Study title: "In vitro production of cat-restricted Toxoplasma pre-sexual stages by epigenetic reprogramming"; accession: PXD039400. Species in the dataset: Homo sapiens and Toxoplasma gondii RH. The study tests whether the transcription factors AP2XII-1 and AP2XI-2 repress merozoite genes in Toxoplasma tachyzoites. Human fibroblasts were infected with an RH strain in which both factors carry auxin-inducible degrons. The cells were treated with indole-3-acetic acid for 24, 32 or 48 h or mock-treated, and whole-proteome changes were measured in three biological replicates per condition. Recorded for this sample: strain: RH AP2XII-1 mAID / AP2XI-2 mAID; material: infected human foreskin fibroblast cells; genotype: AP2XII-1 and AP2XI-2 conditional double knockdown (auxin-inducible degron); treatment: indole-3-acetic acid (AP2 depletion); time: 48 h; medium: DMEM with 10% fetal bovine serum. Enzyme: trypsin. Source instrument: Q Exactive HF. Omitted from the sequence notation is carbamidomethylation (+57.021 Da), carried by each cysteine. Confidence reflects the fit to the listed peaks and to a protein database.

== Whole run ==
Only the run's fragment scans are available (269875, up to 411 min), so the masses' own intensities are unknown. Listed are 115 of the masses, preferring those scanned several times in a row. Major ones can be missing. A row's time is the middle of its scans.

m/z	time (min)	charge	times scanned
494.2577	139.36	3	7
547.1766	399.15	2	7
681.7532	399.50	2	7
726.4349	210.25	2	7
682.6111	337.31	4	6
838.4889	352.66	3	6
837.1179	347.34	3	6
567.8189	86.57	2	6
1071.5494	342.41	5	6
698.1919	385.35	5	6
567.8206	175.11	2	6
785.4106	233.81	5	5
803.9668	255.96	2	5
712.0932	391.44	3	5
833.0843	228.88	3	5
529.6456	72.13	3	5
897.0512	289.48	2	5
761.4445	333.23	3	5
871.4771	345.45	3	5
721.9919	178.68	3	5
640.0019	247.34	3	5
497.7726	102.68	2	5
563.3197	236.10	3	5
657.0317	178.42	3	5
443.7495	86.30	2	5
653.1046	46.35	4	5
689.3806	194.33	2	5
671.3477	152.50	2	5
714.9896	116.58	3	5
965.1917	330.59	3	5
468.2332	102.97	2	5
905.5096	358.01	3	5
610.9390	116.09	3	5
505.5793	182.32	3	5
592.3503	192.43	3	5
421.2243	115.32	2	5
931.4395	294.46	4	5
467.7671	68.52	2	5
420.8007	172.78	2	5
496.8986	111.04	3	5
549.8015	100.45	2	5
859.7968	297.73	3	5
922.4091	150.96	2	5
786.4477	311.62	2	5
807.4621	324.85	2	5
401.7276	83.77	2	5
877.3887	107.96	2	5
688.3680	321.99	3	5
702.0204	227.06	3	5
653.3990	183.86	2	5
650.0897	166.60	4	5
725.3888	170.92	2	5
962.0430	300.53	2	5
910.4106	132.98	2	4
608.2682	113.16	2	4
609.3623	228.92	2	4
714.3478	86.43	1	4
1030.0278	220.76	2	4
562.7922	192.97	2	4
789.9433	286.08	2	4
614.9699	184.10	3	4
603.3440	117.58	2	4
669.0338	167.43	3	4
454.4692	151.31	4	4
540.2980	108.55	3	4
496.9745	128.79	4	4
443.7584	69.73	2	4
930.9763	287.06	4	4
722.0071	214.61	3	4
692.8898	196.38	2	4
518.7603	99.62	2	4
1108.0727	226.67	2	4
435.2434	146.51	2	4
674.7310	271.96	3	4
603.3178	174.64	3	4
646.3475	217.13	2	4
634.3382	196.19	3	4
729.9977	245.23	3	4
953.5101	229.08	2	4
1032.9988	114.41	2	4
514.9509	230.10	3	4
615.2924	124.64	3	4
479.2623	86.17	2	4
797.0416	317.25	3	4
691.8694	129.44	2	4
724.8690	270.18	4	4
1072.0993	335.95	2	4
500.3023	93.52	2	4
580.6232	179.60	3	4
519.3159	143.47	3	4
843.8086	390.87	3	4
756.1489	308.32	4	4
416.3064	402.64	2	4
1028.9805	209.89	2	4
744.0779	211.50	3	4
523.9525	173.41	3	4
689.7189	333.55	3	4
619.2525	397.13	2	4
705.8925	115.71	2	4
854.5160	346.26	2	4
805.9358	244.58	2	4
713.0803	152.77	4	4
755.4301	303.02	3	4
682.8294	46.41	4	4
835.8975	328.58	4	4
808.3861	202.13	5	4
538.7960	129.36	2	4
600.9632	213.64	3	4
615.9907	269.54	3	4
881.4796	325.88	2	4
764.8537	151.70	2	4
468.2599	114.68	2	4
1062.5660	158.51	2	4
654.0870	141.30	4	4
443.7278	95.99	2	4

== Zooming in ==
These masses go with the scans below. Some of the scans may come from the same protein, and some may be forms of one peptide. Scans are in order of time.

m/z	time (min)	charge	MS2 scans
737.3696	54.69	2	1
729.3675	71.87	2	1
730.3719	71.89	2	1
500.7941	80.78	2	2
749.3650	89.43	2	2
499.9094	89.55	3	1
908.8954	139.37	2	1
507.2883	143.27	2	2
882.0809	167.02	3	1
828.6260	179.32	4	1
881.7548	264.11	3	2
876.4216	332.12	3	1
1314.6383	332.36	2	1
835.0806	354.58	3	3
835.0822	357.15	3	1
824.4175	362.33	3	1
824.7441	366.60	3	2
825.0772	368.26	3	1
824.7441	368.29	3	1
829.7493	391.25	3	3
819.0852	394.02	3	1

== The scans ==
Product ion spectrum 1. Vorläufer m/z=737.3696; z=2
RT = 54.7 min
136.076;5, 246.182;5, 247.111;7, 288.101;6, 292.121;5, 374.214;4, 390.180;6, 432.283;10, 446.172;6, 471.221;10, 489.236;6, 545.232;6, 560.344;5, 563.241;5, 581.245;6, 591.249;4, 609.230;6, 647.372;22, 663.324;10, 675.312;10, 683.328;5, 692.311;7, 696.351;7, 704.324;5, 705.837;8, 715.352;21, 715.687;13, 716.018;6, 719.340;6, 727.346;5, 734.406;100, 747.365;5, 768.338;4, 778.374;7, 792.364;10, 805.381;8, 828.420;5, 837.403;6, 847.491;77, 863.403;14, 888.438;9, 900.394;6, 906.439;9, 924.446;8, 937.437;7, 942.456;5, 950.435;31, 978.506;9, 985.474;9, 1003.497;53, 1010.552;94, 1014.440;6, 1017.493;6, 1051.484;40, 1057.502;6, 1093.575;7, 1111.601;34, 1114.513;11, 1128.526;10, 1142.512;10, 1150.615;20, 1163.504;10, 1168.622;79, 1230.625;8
Interpreted peaks: 246.18 y2 +VK | 432.28 y4 +SV | 560.34 y5 +Q | 647.37 y6 +S | 734.41 y7 +S | 847.49 y8 +I | 1010.55 y9 +Y | 1111.60 y10 +T | 1168.62 y11 +G | 1150.62 y11-H2O | 288.10 b3-H2O | 446.17 b5-H2O | 609.23 b6-H2O | 136.08 imm Y
Rank 1: ASM(ox)GTYISSQSVVK
Match confidence: confident, 99%
Also possible: none

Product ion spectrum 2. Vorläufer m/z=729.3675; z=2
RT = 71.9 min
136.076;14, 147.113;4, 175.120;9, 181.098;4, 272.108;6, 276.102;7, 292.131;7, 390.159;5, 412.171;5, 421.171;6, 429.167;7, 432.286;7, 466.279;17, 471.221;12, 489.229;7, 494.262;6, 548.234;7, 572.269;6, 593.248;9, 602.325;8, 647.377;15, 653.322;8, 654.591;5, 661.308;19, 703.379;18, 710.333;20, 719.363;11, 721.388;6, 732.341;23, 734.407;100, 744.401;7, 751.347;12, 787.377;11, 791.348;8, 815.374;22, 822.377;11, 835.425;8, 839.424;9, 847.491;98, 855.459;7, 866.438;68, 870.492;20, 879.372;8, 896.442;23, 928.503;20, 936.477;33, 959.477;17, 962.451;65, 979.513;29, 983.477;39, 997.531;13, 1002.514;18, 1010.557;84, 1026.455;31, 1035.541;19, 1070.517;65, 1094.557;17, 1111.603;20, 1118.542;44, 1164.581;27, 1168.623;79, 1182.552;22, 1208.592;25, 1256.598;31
Compared with scan 1, this peptide measures about 16.00 Da lighter. The peaks in common include scan 1's y4, y6, y7, y8, y9, y10 and y11.
Interpreted peaks: 147.11 y1 +K | 432.29 y4 +SVV | 647.38 y6 +SQ | 734.41 y7 +S | 847.49 y8 +I | 1010.56 y9 +Y | 1111.60 y10 +T | 1168.62 y11 +G | 1026.46 b10 | 272.11 b3-H2O | 593.25 b6-H2O | 276.10 int. SMG | 136.08 imm Y
Rank 1: ASMGTYISSQSVVK
Match confidence: confident, 99%
Also possible: none
Likely also present: YQEVTNNLEFAK/2 at m/z 728.36, with 292.13 b2 | 421.17 b3 | 494.26 y4 | 721.39 y6 | 936.48 y8

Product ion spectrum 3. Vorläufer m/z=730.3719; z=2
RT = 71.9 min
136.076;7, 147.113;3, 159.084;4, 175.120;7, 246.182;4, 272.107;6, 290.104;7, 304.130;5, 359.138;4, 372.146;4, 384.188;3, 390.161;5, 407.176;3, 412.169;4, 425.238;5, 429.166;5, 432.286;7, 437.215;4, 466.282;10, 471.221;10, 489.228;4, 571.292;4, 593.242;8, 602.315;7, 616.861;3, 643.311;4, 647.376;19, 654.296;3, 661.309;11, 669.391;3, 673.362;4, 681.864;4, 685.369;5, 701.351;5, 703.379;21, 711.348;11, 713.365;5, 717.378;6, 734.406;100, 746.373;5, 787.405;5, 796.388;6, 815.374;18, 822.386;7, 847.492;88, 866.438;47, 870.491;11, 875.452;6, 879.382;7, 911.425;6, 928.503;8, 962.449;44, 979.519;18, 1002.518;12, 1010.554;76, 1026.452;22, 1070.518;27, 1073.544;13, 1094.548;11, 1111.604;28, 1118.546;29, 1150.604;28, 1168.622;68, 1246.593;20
Interpreted peaks: 147.11 y1 +K | 246.18 y2 +V | 432.29 y4 +SV | 647.38 y6 +SQ | 734.41 y7 +S | 847.49 y8 +I | 1010.55 y9 +Y | 1111.60 y10 +T | 1168.62 y11 +G | 1026.45 b10 | 717.38 y7-NH3 | 1150.60 y11-H2O | 272.11 b3-H2O | 593.24 b6-H2O | 390.16 int. SSQS | 136.08 imm Y
Rank 1: ASMGTYISSQSVVK via the M+2 peak
Match confidence: confident, 99%
Also possible: none

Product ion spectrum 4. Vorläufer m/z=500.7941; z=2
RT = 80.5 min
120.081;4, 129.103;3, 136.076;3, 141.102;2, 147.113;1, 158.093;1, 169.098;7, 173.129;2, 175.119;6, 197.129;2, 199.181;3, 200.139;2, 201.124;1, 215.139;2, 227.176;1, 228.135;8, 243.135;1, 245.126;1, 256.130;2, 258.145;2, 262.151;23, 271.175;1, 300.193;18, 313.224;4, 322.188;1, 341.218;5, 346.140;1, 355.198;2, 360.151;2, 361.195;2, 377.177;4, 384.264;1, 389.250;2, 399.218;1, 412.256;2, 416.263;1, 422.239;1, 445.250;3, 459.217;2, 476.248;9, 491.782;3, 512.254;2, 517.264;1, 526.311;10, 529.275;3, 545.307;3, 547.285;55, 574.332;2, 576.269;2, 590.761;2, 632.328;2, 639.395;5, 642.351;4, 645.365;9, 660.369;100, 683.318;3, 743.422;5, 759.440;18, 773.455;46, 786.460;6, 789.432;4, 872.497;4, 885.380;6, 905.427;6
Interpreted peaks: 175.12 y1 +R | 262.15 y2 +S | 377.18 y3 +D | 476.25 y4 +V | 547.29 y5 +A | 660.37 y6 +L | 773.46 y7 +I | 228.14 b3 +GGI | 341.22 b4 +I | 158.09 y1-NH3 | 245.13 y2-NH3 | 360.15 y3-NH3 | 459.22 y4-NH3 | 529.28 y5-H2O | 200.14 a3 | 313.22 a4 | 199.18 int. II-CO | 227.18 int. II
Rank 1: GGIILAVDSR
Match confidence: confident, 99%
Also possible: none

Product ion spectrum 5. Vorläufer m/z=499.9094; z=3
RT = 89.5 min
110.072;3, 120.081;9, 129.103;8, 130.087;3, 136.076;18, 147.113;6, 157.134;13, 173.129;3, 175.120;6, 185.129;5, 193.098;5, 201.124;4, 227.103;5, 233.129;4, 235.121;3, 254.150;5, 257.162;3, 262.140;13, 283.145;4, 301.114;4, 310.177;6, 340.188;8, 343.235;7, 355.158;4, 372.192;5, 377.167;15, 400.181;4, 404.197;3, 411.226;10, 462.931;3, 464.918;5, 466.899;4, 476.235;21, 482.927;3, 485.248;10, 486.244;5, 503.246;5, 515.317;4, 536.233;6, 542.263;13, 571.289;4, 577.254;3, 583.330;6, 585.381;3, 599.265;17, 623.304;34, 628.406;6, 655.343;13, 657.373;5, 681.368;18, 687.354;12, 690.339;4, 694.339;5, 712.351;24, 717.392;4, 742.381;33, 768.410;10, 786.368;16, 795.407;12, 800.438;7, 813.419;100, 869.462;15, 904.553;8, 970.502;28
Interpreted peaks: 147.11 y1 +K | 262.14 y2 +D | 377.17 y3 +D | 476.24 y4 +V | 623.30 y5 +F | 786.37 y6 +Y | 599.27 b5 | 712.35 b6 +L | 129.10 y1-H2O | 130.09 y1-NH3 | 355.16 b3-H2O | 227.10 b4-NH3++ | 694.34 b6-H2O | 340.19 int. PEL | 120.08 imm F | 136.08 imm Y
Rank 1: DEKPELYFVDDK
Match confidence: confident, 99%
Also possible: none

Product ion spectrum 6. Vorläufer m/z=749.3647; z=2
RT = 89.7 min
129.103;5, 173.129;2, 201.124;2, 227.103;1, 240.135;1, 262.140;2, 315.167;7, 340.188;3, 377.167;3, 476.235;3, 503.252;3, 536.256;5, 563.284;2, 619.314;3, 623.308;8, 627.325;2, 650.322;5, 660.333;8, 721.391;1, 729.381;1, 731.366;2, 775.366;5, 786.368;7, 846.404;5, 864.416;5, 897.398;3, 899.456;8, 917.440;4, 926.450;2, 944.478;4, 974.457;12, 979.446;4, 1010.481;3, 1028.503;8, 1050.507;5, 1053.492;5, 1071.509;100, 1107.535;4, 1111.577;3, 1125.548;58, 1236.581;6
Same neutral mass as scan 5, at another charge and at about the same time. Recurring here: that scan's y2, y3, y4, y5 and y6.
Interpreted peaks: 262.14 y2 +DK | 377.17 y3 +D | 476.24 y4 +V | 623.31 y5 +F | 786.37 y6 +Y | 899.46 y7 +L | 1028.50 y8 +E | 1125.55 y9 +P | 563.28 y9++ | 627.33 y10++ +K | 1236.58 b10 | 129.10 y1-H2O | 1010.48 y8-H2O | 1107.54 y9-H2O | 340.19 int. PEL | 503.25 int. PELY | 650.32 int. PELYF
Rank 1: DEKPELYFVDDK
Match confidence: confident, 99%
Also possible: none

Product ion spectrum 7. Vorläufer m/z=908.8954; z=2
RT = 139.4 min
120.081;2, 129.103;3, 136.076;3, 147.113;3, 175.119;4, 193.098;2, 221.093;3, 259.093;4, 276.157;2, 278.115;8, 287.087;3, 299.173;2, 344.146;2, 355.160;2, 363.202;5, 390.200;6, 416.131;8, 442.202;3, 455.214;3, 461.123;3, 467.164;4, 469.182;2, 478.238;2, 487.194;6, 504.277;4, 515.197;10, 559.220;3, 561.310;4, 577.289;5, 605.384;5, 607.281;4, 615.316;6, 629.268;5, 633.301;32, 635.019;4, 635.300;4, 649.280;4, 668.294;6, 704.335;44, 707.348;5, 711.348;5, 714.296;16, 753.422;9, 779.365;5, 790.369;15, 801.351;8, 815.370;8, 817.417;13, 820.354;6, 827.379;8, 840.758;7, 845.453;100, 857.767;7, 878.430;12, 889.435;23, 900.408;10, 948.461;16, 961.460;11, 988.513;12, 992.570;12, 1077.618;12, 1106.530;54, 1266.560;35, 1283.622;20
Interpreted peaks: 147.11 y1 +K | 276.16 y2 +E | 390.20 y3 +N | 633.30 y5 +GW | 704.34 y6 +A | 817.42 y7 +I | 948.46 y8 +M | 1106.53 y10 +GT | 1266.56 y11 +C | 221.09 b2 +GY | 278.12 b3 +G | 129.10 y1-H2O | 193.10 a2 | 487.19 int. GWNE | 136.08 imm Y
Rank 1: GYGLCCGTMIAGWNEK
Match confidence: confident, 99%
Also possible: none

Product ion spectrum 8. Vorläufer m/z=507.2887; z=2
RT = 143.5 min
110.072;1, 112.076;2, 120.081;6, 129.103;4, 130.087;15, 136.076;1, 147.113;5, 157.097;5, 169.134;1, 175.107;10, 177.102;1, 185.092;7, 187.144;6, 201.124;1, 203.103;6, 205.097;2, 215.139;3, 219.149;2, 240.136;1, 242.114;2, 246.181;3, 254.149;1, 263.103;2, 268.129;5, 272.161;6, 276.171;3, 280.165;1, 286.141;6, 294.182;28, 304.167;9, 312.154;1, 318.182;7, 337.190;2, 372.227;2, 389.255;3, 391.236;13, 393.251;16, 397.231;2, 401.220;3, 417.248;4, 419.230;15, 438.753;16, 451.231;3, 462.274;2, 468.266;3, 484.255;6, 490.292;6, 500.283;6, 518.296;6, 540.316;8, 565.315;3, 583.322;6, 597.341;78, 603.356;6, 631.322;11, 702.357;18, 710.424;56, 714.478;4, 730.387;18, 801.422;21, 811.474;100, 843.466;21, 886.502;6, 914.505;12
Interpreted peaks: 147.11 y1 +K | 294.18 y2 +F | 393.25 y3 +V | 540.32 y4 +F | 597.34 y5 +G | 710.42 y6 +L | 811.47 y7 +T | 203.10 b2 +TT | 129.10 y1-H2O | 130.09 y1-NH3 | 276.17 y2-H2O | 397.23 y7-H2O++ | 185.09 b2-H2O | 286.14 b3-H2O | 175.11 a2 | 177.10 int. GF-CO | 187.14 int. TL-CO | 205.10 int. GF | 215.14 int. TL | 254.15 int. TLG-H2O | 272.16 int. TLG | 304.17 int. GFV | 318.18 int. LGF | 417.25 int. LGFV | 419.23 int. TLGF | 120.08 imm F
Rank 1: TTTLGFVFK
Match confidence: confident, 99%
Also possible: none

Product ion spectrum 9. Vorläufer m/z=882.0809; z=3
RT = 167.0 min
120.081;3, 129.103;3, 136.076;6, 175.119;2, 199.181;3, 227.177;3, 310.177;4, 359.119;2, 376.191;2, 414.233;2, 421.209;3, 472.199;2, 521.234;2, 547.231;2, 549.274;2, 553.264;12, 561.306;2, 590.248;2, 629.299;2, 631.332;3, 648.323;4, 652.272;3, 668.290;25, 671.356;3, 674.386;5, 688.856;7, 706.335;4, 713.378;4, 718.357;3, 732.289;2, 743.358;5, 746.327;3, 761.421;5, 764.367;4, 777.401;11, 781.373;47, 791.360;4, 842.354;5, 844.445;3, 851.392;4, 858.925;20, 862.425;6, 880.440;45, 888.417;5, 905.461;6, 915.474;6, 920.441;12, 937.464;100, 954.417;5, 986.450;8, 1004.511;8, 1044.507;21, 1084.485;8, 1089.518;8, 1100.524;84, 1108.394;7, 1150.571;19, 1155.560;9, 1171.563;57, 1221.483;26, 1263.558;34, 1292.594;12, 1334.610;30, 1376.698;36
Interpreted peaks: 310.18 y2 +YK | 553.26 y4 +NE | 668.29 y5 +D | 781.37 y6 +L | 880.44 y7 +V | 937.46 y8 +G | 1100.52 y9 +Y | 1171.56 y10 +A | 414.23 b4 | 674.39 b6 +LF | 761.42 b7 +S | 129.10 y1-H2O | 421.21 y3-H2O | 862.43 y7-H2O | 920.44 y8-NH3 | 1292.59 b13-H2O | 359.12 int. DNE | 120.08 imm F | 136.08 imm Y
Rank 1: LKGDLFSCGSGSTYAYGVLDNEYK
Match confidence: confident, 99%
Also possible: none

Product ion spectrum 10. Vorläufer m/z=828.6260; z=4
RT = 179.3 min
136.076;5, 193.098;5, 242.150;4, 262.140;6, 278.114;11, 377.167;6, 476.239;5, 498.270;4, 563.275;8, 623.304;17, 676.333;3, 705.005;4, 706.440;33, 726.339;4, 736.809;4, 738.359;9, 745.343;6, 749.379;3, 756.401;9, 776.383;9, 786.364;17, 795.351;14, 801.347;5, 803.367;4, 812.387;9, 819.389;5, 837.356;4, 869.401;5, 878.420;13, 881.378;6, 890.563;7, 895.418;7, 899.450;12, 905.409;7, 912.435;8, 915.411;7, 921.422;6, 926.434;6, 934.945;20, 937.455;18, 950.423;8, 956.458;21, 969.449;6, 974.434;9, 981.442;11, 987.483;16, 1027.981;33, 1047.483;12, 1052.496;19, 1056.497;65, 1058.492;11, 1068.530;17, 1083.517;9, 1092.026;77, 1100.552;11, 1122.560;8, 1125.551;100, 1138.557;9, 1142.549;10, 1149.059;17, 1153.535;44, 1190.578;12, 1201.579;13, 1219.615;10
Compared with scan 6, this peptide measures about 1813.76 Da heavier. The peaks in common include scan 6's y2, y3, y4, y5, y6, y7, y9 and y9++.
Interpreted peaks: 262.14 y2 +DK | 377.17 y3 +D | 476.24 y4 +V | 623.30 y5 +F | 786.36 y6 +Y | 899.45 y7 +L | 1125.55 y9 +PE | 563.28 y9++ | 934.95 y15++ | 1027.98 y16++ +W | 1056.50 y17++ +G | 1092.03 y18++ +A | 974.43 y24+++ | 278.11 b3 +GYG | 869.40 y14-NH3++ | 926.43 y15-NH3++ | 1047.48 y17-H2O++ | 1083.52 y18-NH3++ | 193.10 a2 | 242.15 int. IAG | 136.08 imm Y
Rank 1: GYGLCCGTM(ox)IAGWNEKDEKPELYFVDDK
Match confidence: probable, 90%
Also possible: none

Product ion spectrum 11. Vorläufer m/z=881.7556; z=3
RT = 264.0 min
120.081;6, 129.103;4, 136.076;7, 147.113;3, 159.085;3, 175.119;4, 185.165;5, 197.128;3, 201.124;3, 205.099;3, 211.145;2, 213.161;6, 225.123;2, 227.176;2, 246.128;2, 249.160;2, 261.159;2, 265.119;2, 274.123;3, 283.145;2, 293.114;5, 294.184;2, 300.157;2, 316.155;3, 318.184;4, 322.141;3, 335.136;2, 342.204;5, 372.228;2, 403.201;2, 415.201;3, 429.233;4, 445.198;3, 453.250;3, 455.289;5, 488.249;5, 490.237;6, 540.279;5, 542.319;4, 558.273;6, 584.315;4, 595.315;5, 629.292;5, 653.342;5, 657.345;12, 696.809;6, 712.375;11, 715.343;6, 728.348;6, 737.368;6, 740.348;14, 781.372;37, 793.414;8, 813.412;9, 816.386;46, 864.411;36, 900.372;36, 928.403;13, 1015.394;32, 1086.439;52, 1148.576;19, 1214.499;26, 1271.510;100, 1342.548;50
Interpreted peaks: 175.12 y1 +R | 490.24 y3 +WE | 740.35 y5 +SY | 900.37 y6 +C | 1015.39 y7 +D | 1086.44 y8 +A | 1214.50 y10 +GA | 1271.51 y11 +G | 1342.55 y12 +A | 213.16 b2 +VI | 342.20 b3 +E | 455.29 b4 +I | 542.32 b5 +S | 657.35 b6 +D | 928.40 y17-H2O++ | 185.17 a2 | 201.12 int. IS | 227.18 int. II | 429.23 int. ISDI | 136.08 imm Y
Rank 1: VIEISDIILGTM(ox)AGGAADCSYWER
Match confidence: confident, 99%
Also possible: none

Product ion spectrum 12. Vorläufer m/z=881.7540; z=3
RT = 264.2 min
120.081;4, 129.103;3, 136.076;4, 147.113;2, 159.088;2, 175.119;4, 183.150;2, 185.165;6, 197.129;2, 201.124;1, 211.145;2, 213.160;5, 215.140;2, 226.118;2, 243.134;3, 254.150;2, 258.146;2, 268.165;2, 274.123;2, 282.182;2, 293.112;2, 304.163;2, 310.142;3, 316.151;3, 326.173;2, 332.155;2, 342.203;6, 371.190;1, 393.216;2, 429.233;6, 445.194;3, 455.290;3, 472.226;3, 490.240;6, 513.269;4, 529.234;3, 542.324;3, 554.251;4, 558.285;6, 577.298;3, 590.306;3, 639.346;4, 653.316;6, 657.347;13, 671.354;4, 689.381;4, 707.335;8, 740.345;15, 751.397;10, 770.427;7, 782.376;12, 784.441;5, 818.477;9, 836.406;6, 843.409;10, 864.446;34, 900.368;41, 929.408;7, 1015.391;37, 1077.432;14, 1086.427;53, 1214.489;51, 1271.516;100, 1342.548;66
Same precursor as scan 11 and at about the same time. The peaks in common include scan 11's y3, y5, y6, y7, y8, y10, y11 and y12.
Interpreted peaks: 175.12 y1 +R | 304.16 y2 +E | 490.24 y3 +W | 653.32 y4 +Y | 740.35 y5 +S | 900.37 y6 +C | 1015.39 y7 +D | 1086.43 y8 +A | 1214.49 y10 +GA | 1271.52 y11 +G | 1342.55 y12 +A | 213.16 b2 +VI | 342.20 b3 +E | 455.29 b4 +I | 542.32 b5 +S | 657.35 b6 +D | 770.43 b7 +I | 472.23 y3-H2O | 639.35 b6-H2O | 185.17 a2 | 201.12 int. IS | 215.14 int. IE-CO | 243.13 int. IE | 316.15 int. ISD | 429.23 int. ISDI | 445.19 int. EISD | 136.08 imm Y
Rank 1: VIEISDIILGTM(ox)AGGAADCSYWER
Match confidence: confident, 99%
Also possible: none

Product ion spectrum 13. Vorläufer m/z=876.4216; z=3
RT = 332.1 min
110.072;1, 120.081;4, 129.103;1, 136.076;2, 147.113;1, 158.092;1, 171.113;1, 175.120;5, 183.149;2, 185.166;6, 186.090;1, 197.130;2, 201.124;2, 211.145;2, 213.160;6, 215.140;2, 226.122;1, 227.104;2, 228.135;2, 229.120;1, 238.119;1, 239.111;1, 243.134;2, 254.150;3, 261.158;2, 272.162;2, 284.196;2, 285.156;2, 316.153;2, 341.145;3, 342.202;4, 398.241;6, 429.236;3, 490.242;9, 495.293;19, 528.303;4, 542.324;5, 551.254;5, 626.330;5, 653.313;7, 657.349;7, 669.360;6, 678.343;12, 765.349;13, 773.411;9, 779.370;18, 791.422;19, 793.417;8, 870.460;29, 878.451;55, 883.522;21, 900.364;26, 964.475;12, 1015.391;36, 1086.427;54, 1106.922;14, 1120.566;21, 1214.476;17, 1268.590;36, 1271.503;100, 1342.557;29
Compared with scan 12, this peptide measures about 16.00 Da lighter. Shared peaks include scan 12's y3, y4, y6, y7, y8, y10, y11 and y12.
Interpreted peaks: 175.12 y1 +R | 490.24 y3 +WE | 653.31 y4 +Y | 900.36 y6 +CS | 1015.39 y7 +D | 1086.43 y8 +A | 1214.48 y10 +GA | 1271.50 y11 +G | 1342.56 y12 +A | 213.16 b2 +VI | 342.20 b3 +E | 542.32 b5 +IS | 657.35 b6 +D | 883.52 b8 +II | 158.09 y1-NH3 | 185.17 a2 | 171.11 int. LG | 186.09 int. AGG | 201.12 int. IS | 215.14 int. IE-CO | 229.12 int. DI | 243.13 int. IE | 254.15 int. LGT-H2O | 272.16 int. LGT | 284.20 int. ILG | 316.15 int. ISD | 429.24 int. ISDI | 136.08 imm Y
Rank 1: VIEISDIILGTMAGGAADCSYWER
Match confidence: confident, 98%
Also possible: none

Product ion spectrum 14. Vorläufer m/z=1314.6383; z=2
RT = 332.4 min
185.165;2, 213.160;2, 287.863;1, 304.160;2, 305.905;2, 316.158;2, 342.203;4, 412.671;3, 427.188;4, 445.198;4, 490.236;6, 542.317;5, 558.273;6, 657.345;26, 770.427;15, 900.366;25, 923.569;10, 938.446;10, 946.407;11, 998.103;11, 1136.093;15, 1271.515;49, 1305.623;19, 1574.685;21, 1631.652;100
Interpreted peaks: 304.16 y2 +ER | 490.24 y3 +W | 900.37 y6 +CSY | 1271.52 y11 | 1631.65 y15 | 213.16 b2 +VI | 342.20 b3 +E | 542.32 b5 +IS | 657.35 b6 +D | 770.43 b7 +I | 185.17 a2 | 1305.62 precursor-NH3++
Rank 1: VIEISDIILGTMAGGAADCSYWER via the M+1 peak
Match confidence: probable, 90%
Also possible: none

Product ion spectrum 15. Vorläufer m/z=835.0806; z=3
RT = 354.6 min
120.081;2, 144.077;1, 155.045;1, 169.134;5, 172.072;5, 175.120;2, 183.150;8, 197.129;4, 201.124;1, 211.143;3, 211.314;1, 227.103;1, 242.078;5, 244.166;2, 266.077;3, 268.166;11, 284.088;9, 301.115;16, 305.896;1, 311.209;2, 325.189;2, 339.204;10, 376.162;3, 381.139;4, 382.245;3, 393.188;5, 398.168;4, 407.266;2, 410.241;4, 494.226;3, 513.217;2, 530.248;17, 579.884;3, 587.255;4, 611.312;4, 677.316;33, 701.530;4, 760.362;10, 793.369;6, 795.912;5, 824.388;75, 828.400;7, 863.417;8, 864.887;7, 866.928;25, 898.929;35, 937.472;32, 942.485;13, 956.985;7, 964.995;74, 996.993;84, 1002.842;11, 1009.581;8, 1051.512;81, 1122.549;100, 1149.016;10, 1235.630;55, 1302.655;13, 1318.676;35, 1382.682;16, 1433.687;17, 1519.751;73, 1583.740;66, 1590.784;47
Interpreted peaks: 175.12 y1 +R | 393.19 y2 +W(diox) | 530.25 y3 +H | 677.32 y4 +F | 824.39 y5 +F | 937.47 y6 +I | 1051.51 y7 +N | 1122.55 y8 +A | 1235.63 y9 +L | 1382.68 y10 +M(ox) | 1583.74 y12 +SN | 863.42 y14++ +AA | 898.93 y15++ +A | 996.99 y17++ +PV | 172.07 b2 +NG | 301.12 b3 +E | 398.17 b4 +P | 376.16 y2-NH3 | 513.22 y3-NH3 | 1318.68 y10-CH4SO | 1519.75 y12-CH4SO | 1590.78 y13-CH4SO | 866.93 y15-CH4SO++ | 965.00 y17-CH4SO++ | 155.05 b2-NH3 | 284.09 b3-NH3 | 381.14 b4-NH3 | 494.23 b5-NH3 | 144.08 a2 | 169.13 int. PV-CO | 183.15 int. PI-CO | 197.13 int. PV | 211.14 int. PI | 227.10 int. EP | 268.17 int. PVA | 339.20 int. PVAA | 407.27 int. PIPV | 410.24 int. PVAAA | 120.08 imm F
Rank 1: NGEPIPVAAASNM(ox)LANIFFHW(diox)R
Match confidence: probable, 90%
Also possible: none

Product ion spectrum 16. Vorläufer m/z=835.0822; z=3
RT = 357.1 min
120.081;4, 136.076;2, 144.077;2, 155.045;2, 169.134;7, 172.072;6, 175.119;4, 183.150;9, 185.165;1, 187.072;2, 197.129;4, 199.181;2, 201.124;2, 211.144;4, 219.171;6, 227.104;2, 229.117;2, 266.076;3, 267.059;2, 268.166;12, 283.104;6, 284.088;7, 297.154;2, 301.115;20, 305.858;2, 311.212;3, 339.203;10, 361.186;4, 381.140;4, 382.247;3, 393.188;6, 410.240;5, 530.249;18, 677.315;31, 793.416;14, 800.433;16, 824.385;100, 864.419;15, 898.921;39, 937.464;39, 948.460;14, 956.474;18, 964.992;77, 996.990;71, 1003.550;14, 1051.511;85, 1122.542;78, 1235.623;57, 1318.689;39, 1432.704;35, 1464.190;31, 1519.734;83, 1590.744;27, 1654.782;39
The same precursor as scan 15, but 3 min later. Recurring here: that scan's y3, y4, y5, y6, y7, y8, y9 and y17++.
Interpreted peaks: 175.12 y1 +R | 393.19 y2 +W(diox) | 530.25 y3 +H | 677.32 y4 +F | 824.39 y5 +F | 937.46 y6 +I | 1051.51 y7 +N | 1122.54 y8 +A | 1235.62 y9 +L | 1654.78 y13 | 948.46 y16++ +VAA | 996.99 y17++ +P | 172.07 b2 +NG | 301.12 b3 +E | 1432.70 y11-CH4SO | 964.99 y17-CH4SO++ | 155.05 b2-NH3 | 283.10 b3-H2O | 284.09 b3-NH3 | 381.14 b4-NH3 | 144.08 a2 | 169.13 int. PV-CO | 183.15 int. PI-CO | 187.07 int. GE | 197.13 int. PV | 211.14 int. PI | 227.10 int. EP | 268.17 int. PVA | 339.20 int. PVAA | 410.24 int. PVAAA | 120.08 imm F
Rank 1: NGEPIPVAAASNM(ox)LANIFFHW(diox)R
Match confidence: probable, 90%
Also possible: none

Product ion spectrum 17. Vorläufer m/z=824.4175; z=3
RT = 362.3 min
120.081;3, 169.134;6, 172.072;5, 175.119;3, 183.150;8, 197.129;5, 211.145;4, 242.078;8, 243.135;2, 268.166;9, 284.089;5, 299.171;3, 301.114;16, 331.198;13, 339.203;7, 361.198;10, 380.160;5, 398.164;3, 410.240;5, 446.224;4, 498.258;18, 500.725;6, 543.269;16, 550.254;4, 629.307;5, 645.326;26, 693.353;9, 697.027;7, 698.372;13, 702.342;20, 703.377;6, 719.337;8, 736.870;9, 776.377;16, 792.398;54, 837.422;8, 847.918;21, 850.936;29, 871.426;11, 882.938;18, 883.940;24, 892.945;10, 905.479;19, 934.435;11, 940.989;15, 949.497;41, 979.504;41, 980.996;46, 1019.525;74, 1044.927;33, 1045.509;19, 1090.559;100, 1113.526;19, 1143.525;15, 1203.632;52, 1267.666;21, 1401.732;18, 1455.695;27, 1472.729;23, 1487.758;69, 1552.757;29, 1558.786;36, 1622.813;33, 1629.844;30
Against scan 15, this peptide measures about 31.99 Da lighter. The peaks in common include scan 15's b2, b3, b4 and y1. Moved by the same mass: that scan's y2 to 361.20, y3 to 498.26, y4 to 645.33, y5 to 792.40, y6 to 905.48.
Interpreted peaks: 175.12 y1 +R | 361.20 y2 +W | 498.26 y3 +H | 645.33 y4 +F | 792.40 y5 +F | 905.48 y6 +I | 1019.53 y7 +N | 1090.56 y8 +A | 1203.63 y9 +L | 776.38 y12++ +SNM(ox) | 882.94 y15++ +AAA | 981.00 y17++ +PV | 172.07 b2 +NG | 301.11 b3 +E | 398.16 b4 +P | 1487.76 y12-CH4SO | 1558.79 y13-CH4SO | 850.94 y15-CH4SO++ | 284.09 b3-NH3 | 380.16 b4-H2O | 169.13 int. PV-CO | 183.15 int. PI-CO | 197.13 int. PV | 211.15 int. PI | 268.17 int. PVA | 299.17 int. LAN | 339.20 int. PVAA | 410.24 int. PVAAA | 120.08 imm F
Rank 1: NGEPIPVAAASNM(ox)LANIFFHWR
Match confidence: confident, 99%
Also possible: none
Likely also present: M(ox)LTHKEDEIVSLVQALEQGLDQVEKDPSK/4 at m/z 824.68, with 331.20 y3 | 446.22 y4 | 1113.53 b9 | 1472.73 y13

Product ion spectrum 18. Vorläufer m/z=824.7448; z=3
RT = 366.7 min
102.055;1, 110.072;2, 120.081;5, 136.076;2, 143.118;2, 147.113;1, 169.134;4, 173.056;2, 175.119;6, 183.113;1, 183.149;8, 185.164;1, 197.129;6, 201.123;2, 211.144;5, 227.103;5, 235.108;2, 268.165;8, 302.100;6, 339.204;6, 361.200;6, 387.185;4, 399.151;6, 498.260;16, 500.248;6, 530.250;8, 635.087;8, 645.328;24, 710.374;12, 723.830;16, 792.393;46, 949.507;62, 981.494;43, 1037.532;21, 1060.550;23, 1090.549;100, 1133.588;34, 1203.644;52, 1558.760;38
Compared with scan 17, this peptide measures about 0.98 Da heavier. Shared peaks include that scan's y1, y2, y3, y4, y5, y8 and y9. Shifted by that mass: that scan's b2 to 173.06, b3 to 302.10, b4 to 399.15.
Interpreted peaks: 175.12 y1 +R | 361.20 y2 +W | 498.26 y3 +H | 645.33 y4 +F | 792.39 y5 +F | 1090.55 y8 +ANI | 1203.64 y9 +L | 1037.53 y18++ | 173.06 b2 +N(deam)G | 302.10 b3 +E | 399.15 b4 +P | 169.13 int. PV-CO | 183.15 int. PI-CO | 197.13 int. PV | 211.14 int. PI | 227.10 int. EP | 268.17 int. PVA | 339.20 int. PVAA | 102.06 imm E | 110.07 imm H | 120.08 imm F
Rank 1: N(deam)GEPIPVAAASNM(ox)LANIFFHWR
Match confidence: likely, 80%
Also possible: N(deam)GEPIP(ox)VAAASNMLANIFFHWR [unlikely, 5%]
Same sequence; the site is what is uncertain.

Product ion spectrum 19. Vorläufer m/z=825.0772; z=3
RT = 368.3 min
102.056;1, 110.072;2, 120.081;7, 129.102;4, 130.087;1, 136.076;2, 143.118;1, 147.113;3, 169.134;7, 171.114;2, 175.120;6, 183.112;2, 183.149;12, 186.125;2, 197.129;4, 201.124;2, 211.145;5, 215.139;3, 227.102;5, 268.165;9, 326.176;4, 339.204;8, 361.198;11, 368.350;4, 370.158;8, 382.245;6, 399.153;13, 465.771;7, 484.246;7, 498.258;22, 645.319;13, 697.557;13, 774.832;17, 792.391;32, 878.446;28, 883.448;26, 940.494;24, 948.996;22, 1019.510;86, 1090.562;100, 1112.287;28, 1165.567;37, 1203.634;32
Interpreted peaks: 175.12 y1 +R | 361.20 y2 +W | 498.26 y3 +H | 645.32 y4 +F | 792.39 y5 +F | 1019.51 y7 +NI | 1090.56 y8 +A | 1203.63 y9 +L | 399.15 b4 | 143.12 int. VA-CO | 169.13 int. PV-CO | 171.11 int. VA | 183.15 int. PI-CO | 197.13 int. PV | 211.15 int. PI | 227.10 int. EP | 268.17 int. PVA | 339.20 int. PVAA | 102.06 imm E | 110.07 imm H | 120.08 imm F
Rank 1: N(deam)GEPIPVAAASNM(ox)LANIFFHWR via the M+1 peak
Match confidence: probable, 90%
Also possible: none

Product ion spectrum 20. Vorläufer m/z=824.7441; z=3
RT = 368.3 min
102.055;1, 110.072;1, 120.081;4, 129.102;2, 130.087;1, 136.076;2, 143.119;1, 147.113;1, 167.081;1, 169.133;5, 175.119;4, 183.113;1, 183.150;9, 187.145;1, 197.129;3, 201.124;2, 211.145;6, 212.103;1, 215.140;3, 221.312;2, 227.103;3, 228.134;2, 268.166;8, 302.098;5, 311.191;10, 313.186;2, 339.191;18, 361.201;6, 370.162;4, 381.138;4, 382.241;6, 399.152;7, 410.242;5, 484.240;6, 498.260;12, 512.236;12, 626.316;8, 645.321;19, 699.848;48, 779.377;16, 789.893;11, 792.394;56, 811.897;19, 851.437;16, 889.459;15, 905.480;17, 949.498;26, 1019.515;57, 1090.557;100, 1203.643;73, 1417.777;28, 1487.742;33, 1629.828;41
Relative to scan 17, the neutral mass is about 0.98 Da heavier. The peaks in common include scan 17's y2, y3, y4, y5, y6, y7, y8 and y9. Moved by the same mass: that scan's b3 to 302.10, b4 to 399.15.
Interpreted peaks: 175.12 y1 +R | 361.20 y2 +W | 498.26 y3 +H | 645.32 y4 +F | 792.39 y5 +F | 905.48 y6 +I | 1019.52 y7 +N | 1090.56 y8 +A | 1203.64 y9 +L | 811.90 y13++ | 302.10 b3 +N(deam)GE | 399.15 b4 +P | 512.24 b5 +I | 1629.83 y14-CH4SO | 381.14 b4-H2O | 484.24 a5 | 169.13 int. PV-CO | 183.15 int. PI-CO | 197.13 int. PV | 211.15 int. PI | 227.10 int. EP | 228.13 int. NI | 268.17 int. PVA | 313.19 int. VAAA | 410.24 int. PVAAA | 102.06 imm E | 110.07 imm H | 120.08 imm F
Rank 1: N(deam)GEPIPVAAASNM(ox)LANIFFHWR
Match confidence: confident, 98%
Also possible: none

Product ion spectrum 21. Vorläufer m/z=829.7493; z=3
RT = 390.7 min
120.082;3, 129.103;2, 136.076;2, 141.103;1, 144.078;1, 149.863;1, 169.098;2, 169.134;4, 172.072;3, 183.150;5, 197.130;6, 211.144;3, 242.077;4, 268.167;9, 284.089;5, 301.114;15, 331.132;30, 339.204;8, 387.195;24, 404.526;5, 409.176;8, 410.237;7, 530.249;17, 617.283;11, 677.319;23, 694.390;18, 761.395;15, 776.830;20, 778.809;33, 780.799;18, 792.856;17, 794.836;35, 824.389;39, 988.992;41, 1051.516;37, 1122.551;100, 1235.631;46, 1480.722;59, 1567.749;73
Against scan 15, this peptide measures about 15.99 Da lighter. Recurring here: scan 15's b2, b3, y3, y4, y5, y7, y8 and y9. Moved by the same mass, divided by the ion's charge: that scan's y12 to 1567.75, y17++ to 988.99.
Interpreted peaks: 530.25 y3 +HW(diox)R | 677.32 y4 +F | 824.39 y5 +F | 1051.52 y7 +NI | 1122.55 y8 +A | 1235.63 y9 +L | 1480.72 y11 +NM | 1567.75 y12 +S | 988.99 y17++ | 172.07 b2 +NG | 301.11 b3 +E | 284.09 b3-NH3 | 144.08 a2 | 169.13 int. PV-CO | 183.15 int. PI-CO | 197.13 int. PV | 211.14 int. PI | 268.17 int. PVA | 339.20 int. PVAA | 120.08 imm F
Rank 1: NGEPIPVAAASNMLANIFFHW(diox)R
Match confidence: probable, 85%
Also possible: none

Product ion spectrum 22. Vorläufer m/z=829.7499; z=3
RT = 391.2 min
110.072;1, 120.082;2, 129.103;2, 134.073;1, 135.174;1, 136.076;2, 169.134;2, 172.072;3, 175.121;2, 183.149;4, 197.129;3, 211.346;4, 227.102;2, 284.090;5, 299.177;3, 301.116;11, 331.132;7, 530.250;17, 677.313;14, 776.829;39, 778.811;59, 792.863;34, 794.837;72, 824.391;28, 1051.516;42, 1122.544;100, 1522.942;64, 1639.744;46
Interpreted peaks: 175.12 y1 +R | 530.25 y3 +HW(diox) | 677.31 y4 +F | 824.39 y5 +F | 1051.52 y7 +NI | 1122.54 y8 +A | 172.07 b2 +NG | 301.12 b3 +E | 284.09 b3-NH3 | 110.07 imm H | 120.08 imm F
Rank 1: NGEPIPVAAASNMLANIFFHW(diox)R
Match confidence: possible, 40%
Also possible: none

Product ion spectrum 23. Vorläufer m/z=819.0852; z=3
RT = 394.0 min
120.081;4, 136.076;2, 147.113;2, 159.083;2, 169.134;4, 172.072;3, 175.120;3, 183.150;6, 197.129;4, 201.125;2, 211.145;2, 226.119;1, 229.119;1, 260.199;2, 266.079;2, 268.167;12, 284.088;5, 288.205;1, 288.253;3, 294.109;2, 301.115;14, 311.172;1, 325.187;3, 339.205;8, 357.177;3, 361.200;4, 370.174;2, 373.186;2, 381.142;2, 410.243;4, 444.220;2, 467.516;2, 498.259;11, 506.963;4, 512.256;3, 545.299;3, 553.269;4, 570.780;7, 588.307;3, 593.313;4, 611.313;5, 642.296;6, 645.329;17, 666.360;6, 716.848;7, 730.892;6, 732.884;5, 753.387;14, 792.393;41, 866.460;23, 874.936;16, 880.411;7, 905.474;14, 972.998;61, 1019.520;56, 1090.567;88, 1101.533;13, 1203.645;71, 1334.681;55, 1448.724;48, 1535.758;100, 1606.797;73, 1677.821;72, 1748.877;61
Compared with scan 17, the neutral mass is about 16.00 Da lighter. Shared peaks include scan 17's y2, y3, y4, y5, y6, y7, y8 and y9. Moved by the same mass, divided by the ion's charge: scan 17's y15++ to 874.94, y17++ to 973.00.
Interpreted peaks: 175.12 y1 +R | 361.20 y2 +W | 498.26 y3 +H | 645.33 y4 +F | 792.39 y5 +F | 905.47 y6 +I | 1019.52 y7 +N | 1090.57 y8 +A | 1203.65 y9 +L | 1334.68 y10 +M | 1448.72 y11 +N | 1535.76 y12 +S | 1606.80 y13 +A | 1677.82 y14 +A | 1748.88 y15 +A | 874.94 y15++ | 973.00 y17++ +PV | 172.07 b2 +NG | 301.12 b3 +E | 284.09 b3-NH3 | 381.14 b4-NH3 | 169.13 int. PV-CO | 183.15 int. PI-CO | 197.13 int. PV | 211.15 int. PI | 268.17 int. PVA | 339.21 int. PVAA | 410.24 int. PVAAA | 120.08 imm F
Rank 1: NGEPIPVAAASNMLANIFFHWR
Match confidence: confident, 99%
Also possible: none

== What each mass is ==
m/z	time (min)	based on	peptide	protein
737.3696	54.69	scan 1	ASM(ox)GTYISSQSVVK	Proteasome subunit beta (B9PQJ5)
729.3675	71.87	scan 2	ASMGTYISSQSVVK	Proteasome subunit beta (B9PQJ5)
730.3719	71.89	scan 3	ASMGTYISSQSVVK via the M+2 peak	Proteasome subunit beta (B9PQJ5)
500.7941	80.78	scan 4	GGIILAVDSR	Proteasome subunit beta (B9PQJ5)
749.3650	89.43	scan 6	DEKPELYFVDDK	Proteasome subunit beta (B9PQJ5)
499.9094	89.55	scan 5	DEKPELYFVDDK	Proteasome subunit beta (B9PQJ5)
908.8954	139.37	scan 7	GYGLCCGTMIAGWNEK	Proteasome subunit beta (B9PQJ5)
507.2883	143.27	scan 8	TTTLGFVFK	Proteasome subunit beta (B9PQJ5)
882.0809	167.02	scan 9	LKGDLFSCGSGSTYAYGVLDNEYK	Proteasome subunit beta (B9PQJ5)
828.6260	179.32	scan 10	GYGLCCGTM(ox)IAGWNEKDEKPELYFVDDK	Proteasome subunit beta (B9PQJ5)
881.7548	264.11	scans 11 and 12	VIEISDIILGTM(ox)AGGAADCSYWER	Proteasome subunit beta (B9PQJ5)
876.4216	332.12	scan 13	VIEISDIILGTMAGGAADCSYWER	Proteasome subunit beta (B9PQJ5)
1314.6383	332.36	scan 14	VIEISDIILGTMAGGAADCSYWER via the M+1 peak	Proteasome subunit beta (B9PQJ5)
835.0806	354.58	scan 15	NGEPIPVAAASNM(ox)LANIFFHW(diox)R	Proteasome subunit beta (B9PQJ5)
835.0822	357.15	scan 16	NGEPIPVAAASNM(ox)LANIFFHW(diox)R	Proteasome subunit beta (B9PQJ5)
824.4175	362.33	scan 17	NGEPIPVAAASNM(ox)LANIFFHWR	Proteasome subunit beta (B9PQJ5)
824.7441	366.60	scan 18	N(deam)GEPIPVAAASNM(ox)LANIFFHWR (site uncertain)	Proteasome subunit beta (B9PQJ5)
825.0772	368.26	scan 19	N(deam)GEPIPVAAASNM(ox)LANIFFHWR via the M+1 peak	Proteasome subunit beta (B9PQJ5)
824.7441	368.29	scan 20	N(deam)GEPIPVAAASNM(ox)LANIFFHWR	Proteasome subunit beta (B9PQJ5)
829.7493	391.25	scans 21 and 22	NGEPIPVAAASNMLANIFFHW(diox)R	Proteasome subunit beta (B9PQJ5)
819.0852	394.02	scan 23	NGEPIPVAAASNMLANIFFHWR	Proteasome subunit beta (B9PQJ5)

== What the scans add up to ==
- Scans 1, 2, 3, 4, 5, 6, 7, 8, 9, 10, 11, 12, 13, 14, 15, 16, 17, 18, 19, 20, 21 and 23: 9 peptides of Proteasome subunit beta (BN1205_070920, B9PQJ5, Toxoplasma gondii). These scans cover residues 97-153, 166-215 and 219-242 of its 309 residues. Scan 22 may belong here too.